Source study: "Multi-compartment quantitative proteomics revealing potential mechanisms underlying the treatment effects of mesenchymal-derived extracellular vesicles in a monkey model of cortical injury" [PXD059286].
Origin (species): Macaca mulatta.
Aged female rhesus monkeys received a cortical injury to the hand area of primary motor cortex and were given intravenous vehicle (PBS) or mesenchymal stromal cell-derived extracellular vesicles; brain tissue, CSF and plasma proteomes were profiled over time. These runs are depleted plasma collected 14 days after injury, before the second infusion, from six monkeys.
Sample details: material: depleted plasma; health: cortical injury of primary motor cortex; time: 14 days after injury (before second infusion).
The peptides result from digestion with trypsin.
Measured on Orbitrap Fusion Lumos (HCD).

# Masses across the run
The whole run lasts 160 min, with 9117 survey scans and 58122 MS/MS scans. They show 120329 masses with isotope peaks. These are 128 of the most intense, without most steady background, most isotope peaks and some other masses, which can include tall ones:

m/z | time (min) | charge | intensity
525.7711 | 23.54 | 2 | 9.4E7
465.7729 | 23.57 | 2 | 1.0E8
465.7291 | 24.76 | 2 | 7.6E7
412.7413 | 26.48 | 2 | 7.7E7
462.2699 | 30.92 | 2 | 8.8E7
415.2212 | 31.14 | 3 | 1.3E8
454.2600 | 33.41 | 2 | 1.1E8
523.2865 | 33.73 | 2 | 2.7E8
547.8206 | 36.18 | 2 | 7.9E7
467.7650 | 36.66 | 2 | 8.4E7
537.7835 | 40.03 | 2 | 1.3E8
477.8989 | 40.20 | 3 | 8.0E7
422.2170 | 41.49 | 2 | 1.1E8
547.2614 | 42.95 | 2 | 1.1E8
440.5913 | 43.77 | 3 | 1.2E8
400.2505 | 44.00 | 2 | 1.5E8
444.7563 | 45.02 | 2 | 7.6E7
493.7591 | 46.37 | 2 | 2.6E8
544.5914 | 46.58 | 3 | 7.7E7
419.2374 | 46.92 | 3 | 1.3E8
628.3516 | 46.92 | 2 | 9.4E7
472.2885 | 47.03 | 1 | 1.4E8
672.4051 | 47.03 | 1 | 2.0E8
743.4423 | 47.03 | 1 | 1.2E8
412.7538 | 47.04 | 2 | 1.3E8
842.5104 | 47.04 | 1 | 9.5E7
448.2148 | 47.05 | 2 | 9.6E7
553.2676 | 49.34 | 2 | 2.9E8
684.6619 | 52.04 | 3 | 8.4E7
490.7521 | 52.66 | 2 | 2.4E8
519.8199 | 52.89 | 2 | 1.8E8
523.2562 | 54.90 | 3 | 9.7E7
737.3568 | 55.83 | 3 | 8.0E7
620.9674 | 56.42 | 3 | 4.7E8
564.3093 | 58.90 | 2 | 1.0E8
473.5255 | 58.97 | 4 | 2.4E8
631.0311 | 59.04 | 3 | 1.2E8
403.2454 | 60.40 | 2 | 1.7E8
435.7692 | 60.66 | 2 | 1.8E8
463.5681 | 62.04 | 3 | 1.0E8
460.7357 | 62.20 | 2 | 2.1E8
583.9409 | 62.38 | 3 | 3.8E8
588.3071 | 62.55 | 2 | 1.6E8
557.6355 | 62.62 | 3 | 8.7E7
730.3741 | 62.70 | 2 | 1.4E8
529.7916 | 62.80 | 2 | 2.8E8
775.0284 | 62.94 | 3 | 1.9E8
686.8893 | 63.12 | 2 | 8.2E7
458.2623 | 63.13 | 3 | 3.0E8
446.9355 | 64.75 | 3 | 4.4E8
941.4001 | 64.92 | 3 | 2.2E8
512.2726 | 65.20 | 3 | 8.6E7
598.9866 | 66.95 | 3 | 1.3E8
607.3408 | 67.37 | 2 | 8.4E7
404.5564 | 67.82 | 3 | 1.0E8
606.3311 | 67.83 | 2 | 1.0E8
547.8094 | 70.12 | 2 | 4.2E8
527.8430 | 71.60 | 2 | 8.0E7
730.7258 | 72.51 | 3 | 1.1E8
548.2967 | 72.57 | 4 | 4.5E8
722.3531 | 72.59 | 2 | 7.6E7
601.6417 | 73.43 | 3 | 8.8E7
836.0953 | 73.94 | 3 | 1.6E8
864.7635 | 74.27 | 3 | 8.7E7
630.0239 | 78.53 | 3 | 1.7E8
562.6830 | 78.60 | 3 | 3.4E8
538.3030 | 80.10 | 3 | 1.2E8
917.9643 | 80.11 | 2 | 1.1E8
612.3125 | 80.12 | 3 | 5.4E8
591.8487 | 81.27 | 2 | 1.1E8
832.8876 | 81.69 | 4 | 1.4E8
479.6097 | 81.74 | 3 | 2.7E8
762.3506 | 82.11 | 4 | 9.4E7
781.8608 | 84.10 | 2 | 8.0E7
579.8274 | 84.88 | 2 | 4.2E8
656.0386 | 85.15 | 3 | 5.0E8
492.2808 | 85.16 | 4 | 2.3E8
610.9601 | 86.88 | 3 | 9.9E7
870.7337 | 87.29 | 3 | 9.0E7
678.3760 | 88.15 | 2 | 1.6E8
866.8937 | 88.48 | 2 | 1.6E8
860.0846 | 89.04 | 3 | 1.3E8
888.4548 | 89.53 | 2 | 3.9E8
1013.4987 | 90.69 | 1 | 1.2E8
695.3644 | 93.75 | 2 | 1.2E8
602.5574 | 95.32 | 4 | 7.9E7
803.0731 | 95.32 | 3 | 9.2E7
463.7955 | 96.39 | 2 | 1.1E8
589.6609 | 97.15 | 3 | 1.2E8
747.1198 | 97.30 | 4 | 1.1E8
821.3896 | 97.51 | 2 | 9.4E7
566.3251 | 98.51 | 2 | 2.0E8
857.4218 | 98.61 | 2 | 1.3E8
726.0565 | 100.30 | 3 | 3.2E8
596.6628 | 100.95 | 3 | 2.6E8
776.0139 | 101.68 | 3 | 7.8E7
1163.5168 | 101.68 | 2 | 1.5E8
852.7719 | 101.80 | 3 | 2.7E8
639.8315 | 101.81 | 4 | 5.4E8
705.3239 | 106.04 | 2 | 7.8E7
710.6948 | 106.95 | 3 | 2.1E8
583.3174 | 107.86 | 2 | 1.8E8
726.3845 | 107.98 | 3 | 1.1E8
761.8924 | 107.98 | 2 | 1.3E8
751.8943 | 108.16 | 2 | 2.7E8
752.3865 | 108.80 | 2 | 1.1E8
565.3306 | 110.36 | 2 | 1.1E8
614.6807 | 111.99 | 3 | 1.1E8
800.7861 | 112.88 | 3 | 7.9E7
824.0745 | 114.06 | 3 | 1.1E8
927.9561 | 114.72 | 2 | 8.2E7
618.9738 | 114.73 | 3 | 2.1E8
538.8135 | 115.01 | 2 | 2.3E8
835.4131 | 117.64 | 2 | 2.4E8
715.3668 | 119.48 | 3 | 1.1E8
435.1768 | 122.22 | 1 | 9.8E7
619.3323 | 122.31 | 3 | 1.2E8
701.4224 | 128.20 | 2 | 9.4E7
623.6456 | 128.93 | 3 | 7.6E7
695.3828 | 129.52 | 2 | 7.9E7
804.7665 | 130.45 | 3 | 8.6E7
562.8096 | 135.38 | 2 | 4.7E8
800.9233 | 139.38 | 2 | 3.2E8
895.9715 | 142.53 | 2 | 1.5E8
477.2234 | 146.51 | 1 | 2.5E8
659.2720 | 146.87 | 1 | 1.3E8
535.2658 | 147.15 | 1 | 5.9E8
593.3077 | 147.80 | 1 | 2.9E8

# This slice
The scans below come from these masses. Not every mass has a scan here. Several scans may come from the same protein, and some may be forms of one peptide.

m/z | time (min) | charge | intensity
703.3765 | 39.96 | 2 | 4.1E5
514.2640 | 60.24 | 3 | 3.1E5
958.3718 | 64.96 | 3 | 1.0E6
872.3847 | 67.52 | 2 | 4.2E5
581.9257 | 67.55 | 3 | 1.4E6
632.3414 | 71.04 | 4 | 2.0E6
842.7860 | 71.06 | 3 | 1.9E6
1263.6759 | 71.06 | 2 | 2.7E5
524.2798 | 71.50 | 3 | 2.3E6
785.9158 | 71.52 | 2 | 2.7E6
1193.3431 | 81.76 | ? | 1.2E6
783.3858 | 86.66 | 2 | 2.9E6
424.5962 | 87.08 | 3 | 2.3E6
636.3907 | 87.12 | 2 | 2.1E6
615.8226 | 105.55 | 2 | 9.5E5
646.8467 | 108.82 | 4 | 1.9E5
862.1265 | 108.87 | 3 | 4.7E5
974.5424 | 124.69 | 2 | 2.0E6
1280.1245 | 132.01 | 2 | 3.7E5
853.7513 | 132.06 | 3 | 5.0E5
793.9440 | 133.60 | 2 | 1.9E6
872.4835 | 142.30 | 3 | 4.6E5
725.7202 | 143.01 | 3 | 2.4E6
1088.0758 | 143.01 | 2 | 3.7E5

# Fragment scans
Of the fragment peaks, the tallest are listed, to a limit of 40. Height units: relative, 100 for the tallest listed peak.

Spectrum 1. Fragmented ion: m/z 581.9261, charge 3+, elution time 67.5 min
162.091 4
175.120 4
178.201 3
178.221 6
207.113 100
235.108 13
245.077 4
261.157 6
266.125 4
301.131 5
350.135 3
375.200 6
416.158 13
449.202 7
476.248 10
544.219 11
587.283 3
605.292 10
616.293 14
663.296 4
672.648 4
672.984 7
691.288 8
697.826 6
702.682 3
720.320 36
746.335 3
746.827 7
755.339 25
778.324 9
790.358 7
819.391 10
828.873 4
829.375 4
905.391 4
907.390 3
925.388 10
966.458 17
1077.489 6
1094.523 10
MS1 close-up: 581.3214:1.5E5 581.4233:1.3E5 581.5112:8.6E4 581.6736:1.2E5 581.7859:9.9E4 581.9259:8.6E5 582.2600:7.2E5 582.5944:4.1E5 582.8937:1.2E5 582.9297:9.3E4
Best hit: SFDYHQFVDETNNK [near certain]
Source protein: Apolipoprotein B-100 (APOB, F7CEU1)
Peak assignments:
261.157: y2
375.200: y3
476.248: y4
605.292: y5
720.320: y6
819.391: y7
966.458: y8
1094.523: y9
616.293: y10^2+
697.826: y11^2+
755.339: y12^2+
828.873: y13^2+
235.108: b2
350.135: b3
778.324: b6
925.388: b7
587.283: y5-H2O
1077.489: y9-NH3
746.335: y12-H2O^2+
746.827: y12-NH3^2+
207.113: a2
245.077: int. DE
266.125: int. HQ
301.131: int. YH
416.158: int. DYH
544.219: int. DYHQ
829.375: y13^2+ isotope

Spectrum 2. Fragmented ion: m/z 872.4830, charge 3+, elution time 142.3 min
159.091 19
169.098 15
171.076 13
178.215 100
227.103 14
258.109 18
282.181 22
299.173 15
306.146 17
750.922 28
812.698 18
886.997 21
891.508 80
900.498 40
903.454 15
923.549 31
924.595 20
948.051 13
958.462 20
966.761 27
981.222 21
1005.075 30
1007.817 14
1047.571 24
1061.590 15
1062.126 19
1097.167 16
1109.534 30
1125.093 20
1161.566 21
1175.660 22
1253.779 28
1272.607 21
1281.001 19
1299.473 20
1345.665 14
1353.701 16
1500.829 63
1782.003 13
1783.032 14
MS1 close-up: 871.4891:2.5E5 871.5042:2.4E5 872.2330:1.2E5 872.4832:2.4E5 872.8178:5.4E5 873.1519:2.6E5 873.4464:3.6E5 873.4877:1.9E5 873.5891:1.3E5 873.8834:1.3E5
Best hit: TSSFALNLPALPEVKFPEVDVLTK [very likely]
Source protein: Apolipoprotein B-100 (APOB, F7CEU1)
Peak assignments:
900.498: y8
1047.571: y9
1175.660: y10
1500.829: y13
750.922: y13^2+
1782.003: y16
891.508: y16^2+
948.051: y17^2+
1005.075: y18^2+
1061.590: y19^2+
171.076: b2-H2O
258.109: b3-H2O
282.181: int. LPA
299.173: int. ALN
306.146: int. SFA

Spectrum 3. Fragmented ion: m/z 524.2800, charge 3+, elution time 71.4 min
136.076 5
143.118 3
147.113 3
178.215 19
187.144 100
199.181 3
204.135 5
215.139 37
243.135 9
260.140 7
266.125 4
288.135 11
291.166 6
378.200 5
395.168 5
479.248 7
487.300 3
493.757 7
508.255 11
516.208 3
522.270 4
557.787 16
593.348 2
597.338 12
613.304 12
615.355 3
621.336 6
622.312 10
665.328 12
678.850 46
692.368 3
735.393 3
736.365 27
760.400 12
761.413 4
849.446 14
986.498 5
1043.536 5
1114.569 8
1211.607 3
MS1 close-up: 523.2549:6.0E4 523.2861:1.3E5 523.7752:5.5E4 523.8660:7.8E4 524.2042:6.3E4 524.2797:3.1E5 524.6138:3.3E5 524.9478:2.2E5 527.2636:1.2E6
Best hit: TLLEAGHIAWTSSGK [near certain]
Source protein: Apolipoprotein B-100 (APOB, F7CEU1)
Peak assignments:
147.113: y1
204.135: y2
291.166: y3
378.200: y4
479.248: y5
665.328: y6
736.365: y7
849.446: y8
986.498: y9
493.757: y9^2+
1043.536: y10
522.270: y10^2+
1114.569: y11
557.787: y11^2+
622.312: y12^2+
678.850: y13^2+
735.393: y14^2+
215.139: b2
613.304: y12-H2O^2+
187.144: a2
243.135: int. LE
260.140: int. WT-CO
266.125: int. AGH
288.135: int. WT
395.168: int. EAGH

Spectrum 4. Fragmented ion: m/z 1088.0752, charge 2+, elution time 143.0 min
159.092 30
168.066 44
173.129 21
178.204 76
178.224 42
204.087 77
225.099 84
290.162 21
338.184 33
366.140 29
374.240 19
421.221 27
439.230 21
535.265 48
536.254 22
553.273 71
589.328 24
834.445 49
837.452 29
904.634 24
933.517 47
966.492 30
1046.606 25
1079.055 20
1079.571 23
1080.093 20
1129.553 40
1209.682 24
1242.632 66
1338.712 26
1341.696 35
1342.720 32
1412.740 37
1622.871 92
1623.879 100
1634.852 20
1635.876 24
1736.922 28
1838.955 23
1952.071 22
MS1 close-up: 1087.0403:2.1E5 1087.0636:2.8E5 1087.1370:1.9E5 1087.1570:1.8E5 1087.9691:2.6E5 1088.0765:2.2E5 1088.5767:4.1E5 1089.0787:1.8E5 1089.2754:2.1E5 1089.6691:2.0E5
Best hit: HSITNPLAVLYEFTSQNIK [near certain]
Source protein: Apolipoprotein B-100 (APOB, F7CEU1)
Peak assignments:
374.240: y3
589.328: y5
837.452: y7
966.492: y8
1129.553: y9
1242.632: y10
1341.696: y11
1412.740: y12
1622.871: y14
1736.922: y15
225.099: b2
338.184: b3
439.230: b4
553.273: b5
834.445: b8
933.517: b9
1046.606: b10
1209.682: b11
1338.712: b12
421.221: b4-H2O
535.265: b5-H2O
536.254: b5-NH3
1079.055: p-H2O^2+
1079.571: p-NH3^2+
1623.879: y14 isotope

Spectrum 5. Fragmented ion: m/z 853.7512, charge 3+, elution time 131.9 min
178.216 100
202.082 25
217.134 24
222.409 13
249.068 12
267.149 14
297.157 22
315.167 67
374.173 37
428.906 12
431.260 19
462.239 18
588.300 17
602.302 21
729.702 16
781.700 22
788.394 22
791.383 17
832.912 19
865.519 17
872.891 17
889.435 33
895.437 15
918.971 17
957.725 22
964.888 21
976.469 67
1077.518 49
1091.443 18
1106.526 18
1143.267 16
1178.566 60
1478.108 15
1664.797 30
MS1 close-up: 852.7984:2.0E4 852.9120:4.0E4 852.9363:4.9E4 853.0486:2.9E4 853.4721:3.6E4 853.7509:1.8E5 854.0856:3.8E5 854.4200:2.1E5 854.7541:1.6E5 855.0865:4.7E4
Best hit: NSLFFSAQPFEITTSTNNEGNLK [very likely]
Source protein: Apolipoprotein B-100 (APOB, F7CEU1)
Peak assignments:
431.260: y4
788.394: y7
889.435: y8
976.469: y9
1077.518: y10
1178.566: y11
1664.797: y15
832.912: y15^2+
202.082: b2
315.167: b3
462.239: b4
895.437: b8
297.157: b3-H2O
374.173: int. PFE
588.300: int. PFEIT

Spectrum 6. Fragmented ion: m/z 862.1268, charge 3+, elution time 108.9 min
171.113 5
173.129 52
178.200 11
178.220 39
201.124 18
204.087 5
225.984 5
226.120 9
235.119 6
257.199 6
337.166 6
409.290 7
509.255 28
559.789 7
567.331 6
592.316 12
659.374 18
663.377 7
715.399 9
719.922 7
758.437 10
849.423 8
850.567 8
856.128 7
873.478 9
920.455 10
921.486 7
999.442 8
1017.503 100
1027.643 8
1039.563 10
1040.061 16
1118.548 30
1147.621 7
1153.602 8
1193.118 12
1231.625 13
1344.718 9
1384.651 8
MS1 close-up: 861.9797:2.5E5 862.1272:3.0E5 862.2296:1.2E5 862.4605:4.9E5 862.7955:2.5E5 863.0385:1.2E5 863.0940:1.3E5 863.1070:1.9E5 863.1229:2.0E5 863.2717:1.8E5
Best hit: SISTSLEHKVSALLTPAEQTGTWK [very likely]
Source protein: Apolipoprotein B-100 (APOB, F7CEU1)
Peak assignments:
592.316: y5
849.423: y7
920.455: y8
1017.503: y9
509.255: y9^2+
1118.548: y10
1231.625: y11
1344.718: y12
201.124: b2
173.129: a2
856.128: p-H2O^3+

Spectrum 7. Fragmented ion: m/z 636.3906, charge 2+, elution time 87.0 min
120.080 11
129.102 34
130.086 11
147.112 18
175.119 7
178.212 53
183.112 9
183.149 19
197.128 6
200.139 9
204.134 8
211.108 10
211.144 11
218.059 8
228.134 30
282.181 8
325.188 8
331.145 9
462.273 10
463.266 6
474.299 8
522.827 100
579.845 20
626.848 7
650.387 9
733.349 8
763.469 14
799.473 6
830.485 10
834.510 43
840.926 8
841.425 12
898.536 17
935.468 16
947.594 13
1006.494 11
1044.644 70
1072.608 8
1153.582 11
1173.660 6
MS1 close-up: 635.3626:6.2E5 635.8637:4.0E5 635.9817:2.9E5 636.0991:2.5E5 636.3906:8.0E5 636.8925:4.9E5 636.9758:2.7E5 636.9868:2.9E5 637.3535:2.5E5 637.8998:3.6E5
Best hit: INPLALKEFVK [near certain]
Source protein: Apolipoprotein B-100 (APOB, F7CEU1)
Peak assignments:
147.112: y1
650.387: y5
763.469: y6
834.510: y7
947.594: y8
474.299: y8^2+
1044.644: y9
522.827: y9^2+
579.845: y10^2+
228.134: b2
325.188: b3
129.102: y1-H2O
130.086: y1-NH3
211.108: b2-NH3
200.139: a2
183.149: int. PL-CO
211.144: int. PL
282.181: int. PLA
120.080: imm. F

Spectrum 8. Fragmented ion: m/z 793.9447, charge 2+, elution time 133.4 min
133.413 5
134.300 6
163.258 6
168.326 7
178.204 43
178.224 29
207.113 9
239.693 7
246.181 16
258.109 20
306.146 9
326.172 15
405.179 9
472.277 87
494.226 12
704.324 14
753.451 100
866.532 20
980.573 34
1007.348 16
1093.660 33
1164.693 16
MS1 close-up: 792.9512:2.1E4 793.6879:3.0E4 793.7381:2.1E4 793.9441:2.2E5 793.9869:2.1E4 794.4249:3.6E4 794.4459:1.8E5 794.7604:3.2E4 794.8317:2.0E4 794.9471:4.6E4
Best hit: TSSFALNLPALPEVK [near certain]
Source protein: Apolipoprotein B-100 (APOB, F7CEU1)
Peak assignments:
246.181: y2
472.277: y4
753.451: y7
866.532: y8
980.573: y9
1093.660: y10
1164.693: y11
494.226: b5
258.109: b3-H2O
405.179: b4-H2O
704.324: b7-NH3
306.146: int. SFA
326.172: int. PEV

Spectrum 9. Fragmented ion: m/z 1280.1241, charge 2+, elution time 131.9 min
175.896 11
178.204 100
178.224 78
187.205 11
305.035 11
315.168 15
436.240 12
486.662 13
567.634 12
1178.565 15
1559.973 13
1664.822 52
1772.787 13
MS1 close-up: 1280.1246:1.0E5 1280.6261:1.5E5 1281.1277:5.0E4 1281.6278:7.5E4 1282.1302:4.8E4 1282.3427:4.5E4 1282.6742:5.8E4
Same neutral mass as scan 5, at another charge and at about the same time. The peaks in common include that scan's b3, y11 and y15.
Best hit: NSLFFSAQPFEITTSTNNEGNLK [toss-up]
Source protein: Apolipoprotein B-100 (APOB, F7CEU1), if the peptide is right
Peak assignments:
1178.565: y11
1664.822: y15
315.168: b3

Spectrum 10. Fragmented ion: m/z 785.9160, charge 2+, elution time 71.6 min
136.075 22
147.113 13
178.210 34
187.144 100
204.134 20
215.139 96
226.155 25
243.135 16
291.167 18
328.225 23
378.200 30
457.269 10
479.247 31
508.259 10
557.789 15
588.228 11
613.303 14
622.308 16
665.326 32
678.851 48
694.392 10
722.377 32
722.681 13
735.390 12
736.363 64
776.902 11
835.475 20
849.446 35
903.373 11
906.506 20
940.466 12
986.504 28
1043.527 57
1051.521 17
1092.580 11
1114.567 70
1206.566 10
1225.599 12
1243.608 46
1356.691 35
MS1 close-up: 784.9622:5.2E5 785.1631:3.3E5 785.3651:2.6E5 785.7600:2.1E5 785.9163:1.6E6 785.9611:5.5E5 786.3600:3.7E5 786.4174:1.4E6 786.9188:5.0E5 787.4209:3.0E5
The same neutral mass as scan 3, at another charge and at about the same time. Recurring here: that scan's y8, y9, y10, y11, y11^2+, y12^2+, y13^2+ and y14^2+.
Best hit: TLLEAGHIAWTSSGK [near certain]
Source protein: Apolipoprotein B-100 (APOB, F7CEU1)
Peak assignments:
147.113: y1
204.134: y2
291.167: y3
378.200: y4
479.247: y5
665.326: y6
736.363: y7
849.446: y8
986.504: y9
1043.527: y10
1114.567: y11
557.789: y11^2+
1243.608: y12
622.308: y12^2+
1356.691: y13
678.851: y13^2+
735.390: y14^2+
215.139: b2
328.225: b3
457.269: b4
722.377: b7
835.475: b8
906.506: b9
1092.580: b10
1225.599: y12-H2O
613.303: y12-H2O^2+
187.144: a2
694.392: a7
776.902: p-H2O^2+
243.135: int. LE

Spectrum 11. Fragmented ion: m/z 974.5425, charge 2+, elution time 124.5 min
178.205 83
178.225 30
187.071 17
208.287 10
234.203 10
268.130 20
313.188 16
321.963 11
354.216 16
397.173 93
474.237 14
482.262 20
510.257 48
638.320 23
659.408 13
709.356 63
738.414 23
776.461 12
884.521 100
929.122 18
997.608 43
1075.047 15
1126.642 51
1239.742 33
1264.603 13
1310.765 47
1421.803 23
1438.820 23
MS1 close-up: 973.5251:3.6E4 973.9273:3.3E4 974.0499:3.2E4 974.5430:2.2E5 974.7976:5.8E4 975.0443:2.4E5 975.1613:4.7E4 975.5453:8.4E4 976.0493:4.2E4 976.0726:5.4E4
Best hit: LN(-17.03)GEIQALELPQKAEALK [likely]
Source protein: Apolipoprotein B-100 (APOB, F7CEU1), if the peptide is right
Peak assignments:
659.408: y6
884.521: y8
997.608: y9
1126.642: y10
1239.742: y11
1310.765: y12
1438.820: y13
776.461: y14^2+
268.130: b3
397.173: b4
510.257: b5
638.320: b6
709.356: b7
1421.803: y13-NH3
482.262: a5
187.071: int. GE
313.188: int. IQA
354.216: int. PQK

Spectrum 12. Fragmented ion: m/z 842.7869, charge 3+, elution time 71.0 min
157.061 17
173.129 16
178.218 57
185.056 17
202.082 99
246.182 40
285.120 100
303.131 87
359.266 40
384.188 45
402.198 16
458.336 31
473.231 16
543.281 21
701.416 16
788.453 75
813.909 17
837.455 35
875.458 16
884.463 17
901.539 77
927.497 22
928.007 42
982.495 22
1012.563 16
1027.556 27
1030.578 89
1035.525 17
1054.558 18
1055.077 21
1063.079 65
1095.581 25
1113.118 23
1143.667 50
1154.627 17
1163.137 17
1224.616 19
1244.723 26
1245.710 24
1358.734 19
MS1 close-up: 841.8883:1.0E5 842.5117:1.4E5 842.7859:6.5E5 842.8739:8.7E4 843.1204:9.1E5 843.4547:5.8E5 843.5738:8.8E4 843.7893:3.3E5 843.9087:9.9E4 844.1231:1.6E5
Best hit: SNTVASLHTEKNTLELSNEVIVK [near certain]
Source protein: Apolipoprotein B-100 (APOB, F7CEU1)
Peak assignments:
246.182: y2
359.266: y3
458.336: y4
701.416: y6
788.453: y7
901.539: y8
1030.578: y9
1143.667: y10
1244.723: y11
1358.734: y12
927.497: y16^2+
1027.556: y18^2+
1063.079: y19^2+
1163.137: y21^2+
202.082: b2
303.131: b3
402.198: b4
473.231: b5
1012.563: y9-H2O
1054.558: y19-NH3^2+
1154.627: y21-NH3^2+
185.056: b2-NH3
285.120: b3-H2O
384.188: b4-H2O
928.007: y16^2+ isotope

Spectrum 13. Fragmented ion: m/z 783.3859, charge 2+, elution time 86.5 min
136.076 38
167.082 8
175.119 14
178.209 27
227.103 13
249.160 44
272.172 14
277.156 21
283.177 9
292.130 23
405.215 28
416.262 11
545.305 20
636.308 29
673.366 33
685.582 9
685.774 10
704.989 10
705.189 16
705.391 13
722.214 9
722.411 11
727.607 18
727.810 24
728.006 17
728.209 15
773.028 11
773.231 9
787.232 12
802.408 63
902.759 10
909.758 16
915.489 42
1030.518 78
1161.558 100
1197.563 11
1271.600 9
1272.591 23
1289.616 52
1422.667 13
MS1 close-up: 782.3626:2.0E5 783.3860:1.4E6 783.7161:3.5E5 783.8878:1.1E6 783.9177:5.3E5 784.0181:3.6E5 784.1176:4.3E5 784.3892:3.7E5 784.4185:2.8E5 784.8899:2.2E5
Best hit: IYQMDIEQELQR [near certain]
Source protein: Apolipoprotein B-100 (APOB, F7CEU1)
Peak assignments:
175.119: y1
416.262: y3
545.305: y4
673.366: y5
802.408: y6
915.489: y7
1030.518: y8
1161.558: y9
1289.616: y10
277.156: b2
405.215: b3
1271.600: y10-H2O
1272.591: y10-NH3
636.308: y10-H2O^2+
249.160: a2
292.130: int. YQ
136.076: imm. Y

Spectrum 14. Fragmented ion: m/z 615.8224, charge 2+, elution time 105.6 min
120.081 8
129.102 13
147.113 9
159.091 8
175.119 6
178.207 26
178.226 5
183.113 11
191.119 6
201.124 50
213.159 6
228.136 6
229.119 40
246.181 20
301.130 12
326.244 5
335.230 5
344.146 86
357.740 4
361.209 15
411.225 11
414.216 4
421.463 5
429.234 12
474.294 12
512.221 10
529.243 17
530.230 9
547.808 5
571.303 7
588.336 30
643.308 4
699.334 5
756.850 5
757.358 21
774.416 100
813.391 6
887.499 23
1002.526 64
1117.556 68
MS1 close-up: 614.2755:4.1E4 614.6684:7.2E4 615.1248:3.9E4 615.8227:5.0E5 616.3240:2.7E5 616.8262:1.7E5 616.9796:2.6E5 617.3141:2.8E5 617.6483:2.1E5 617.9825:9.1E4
Best hit: IDDIWNLDVK [near certain]
Source protein: Apolipoprotein B-100 (APOB, F7CEU1)
Peak assignments:
147.113: y1
246.181: y2
361.209: y3
474.294: y4
588.336: y5
774.416: y6
887.499: y7
1002.526: y8
1117.556: y9
229.119: b2
344.146: b3
643.308: b5
757.358: b6
129.102: y1-H2O
201.124: a2
228.136: int. NL
301.130: int. WN
414.216: int. IWN
529.243: int. DIWN
159.091: imm. W

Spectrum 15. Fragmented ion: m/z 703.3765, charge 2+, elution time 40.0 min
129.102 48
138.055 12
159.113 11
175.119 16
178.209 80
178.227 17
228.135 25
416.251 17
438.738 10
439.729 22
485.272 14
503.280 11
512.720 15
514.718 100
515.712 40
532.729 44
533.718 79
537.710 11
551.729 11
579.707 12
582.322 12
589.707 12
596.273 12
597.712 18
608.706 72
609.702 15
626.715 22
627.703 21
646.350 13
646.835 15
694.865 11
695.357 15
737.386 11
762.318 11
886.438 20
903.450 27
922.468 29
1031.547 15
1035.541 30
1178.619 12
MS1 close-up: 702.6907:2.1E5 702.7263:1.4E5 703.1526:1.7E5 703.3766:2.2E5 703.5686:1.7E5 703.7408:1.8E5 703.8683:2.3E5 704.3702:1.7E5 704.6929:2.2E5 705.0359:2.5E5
Best hit: INFKQELNGNTK [very likely]
Source protein: Apolipoprotein B-100 (APOB, F7CEU1)
Peak assignments:
646.350: y6
903.450: y8
1031.547: y9
1178.619: y10
646.835: y11^2+
228.135: b2
129.102: y1-H2O
886.438: y8-NH3
694.865: p-NH3^2+

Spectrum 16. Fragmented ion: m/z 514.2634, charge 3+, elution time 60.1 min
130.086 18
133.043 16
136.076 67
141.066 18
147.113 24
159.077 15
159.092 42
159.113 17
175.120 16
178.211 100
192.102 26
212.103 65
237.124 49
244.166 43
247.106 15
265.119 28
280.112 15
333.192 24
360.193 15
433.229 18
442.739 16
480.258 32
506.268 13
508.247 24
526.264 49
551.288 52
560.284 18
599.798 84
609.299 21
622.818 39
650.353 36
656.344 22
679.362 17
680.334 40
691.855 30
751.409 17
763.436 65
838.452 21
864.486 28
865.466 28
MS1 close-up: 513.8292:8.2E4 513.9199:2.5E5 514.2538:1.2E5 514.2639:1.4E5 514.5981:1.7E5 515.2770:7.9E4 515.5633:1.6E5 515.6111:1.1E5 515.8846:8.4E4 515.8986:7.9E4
Best hit: GTALFGEGKAEFTGR [near certain]
Source protein: Apolipoprotein B-100 (APOB, F7CEU1)
Peak assignments:
175.120: y1
333.192: y3
480.258: y4
609.299: y5
680.334: y6
865.466: y8
433.229: y8^2+
526.264: y10^2+
599.798: y11^2+
656.344: y12^2+
691.855: y13^2+
159.077: b2
141.066: b2-H2O
212.103: b3-H2O

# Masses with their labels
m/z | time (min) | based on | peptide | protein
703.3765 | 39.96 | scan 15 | INFKQELNGNTK | APOB
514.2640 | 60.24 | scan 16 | GTALFGEGKAEFTGR | APOB
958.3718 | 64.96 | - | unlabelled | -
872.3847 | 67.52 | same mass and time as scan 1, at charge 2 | SFDYHQFVDETNNK | APOB
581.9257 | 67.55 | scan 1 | SFDYHQFVDETNNK | APOB
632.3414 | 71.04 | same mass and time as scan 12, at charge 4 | SNTVASLHTEKNTLELSNEVIVK | APOB
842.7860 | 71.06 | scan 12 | SNTVASLHTEKNTLELSNEVIVK | APOB
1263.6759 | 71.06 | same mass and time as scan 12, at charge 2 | SNTVASLHTEKNTLELSNEVIVK | APOB
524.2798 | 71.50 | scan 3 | TLLEAGHIAWTSSGK | APOB
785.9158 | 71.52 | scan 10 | TLLEAGHIAWTSSGK | APOB
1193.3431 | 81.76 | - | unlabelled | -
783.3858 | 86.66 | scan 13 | IYQMDIEQELQR | APOB
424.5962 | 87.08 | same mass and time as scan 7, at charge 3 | INPLALKEFVK | APOB
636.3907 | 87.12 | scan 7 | INPLALKEFVK | APOB
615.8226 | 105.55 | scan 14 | IDDIWNLDVK | APOB
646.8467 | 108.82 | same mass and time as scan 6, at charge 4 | SISTSLEHKVSALLTPAEQTGTWK | APOB
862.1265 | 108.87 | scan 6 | SISTSLEHKVSALLTPAEQTGTWK | APOB
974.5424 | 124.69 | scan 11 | LN(-17.03)GEIQALELPQKAEALK (uncertain) | APOB, if the peptide is right
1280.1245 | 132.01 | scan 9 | NSLFFSAQPFEITTSTNNEGNLK (uncertain) | APOB, if the peptide is right
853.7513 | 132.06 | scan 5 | NSLFFSAQPFEITTSTNNEGNLK | APOB
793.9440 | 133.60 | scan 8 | TSSFALNLPALPEVK | APOB
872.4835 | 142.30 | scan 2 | TSSFALNLPALPEVKFPEVDVLTK | APOB
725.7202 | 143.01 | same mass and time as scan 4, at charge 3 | HSITNPLAVLYEFTSQNIK | APOB
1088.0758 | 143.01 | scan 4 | HSITNPLAVLYEFTSQNIK | APOB

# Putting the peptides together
- Scans 1, 2, 3, 4, 5, 6, 7, 8, 10, 12, 13, 14, 15 and 16: 13 peptides of Apolipoprotein B-100 (APOB, F7CEU1). These scans cover residues 1955-1978, 2425-2438, 2519-2530, 2815-2825, 2850-2872, 2908-2922, 3002-3016, 3031-3053, 3180-3198, 3434-3445, 3534-3543 and 3772-3795 of its 4555 residues. Scans 9 and 11 may belong here too.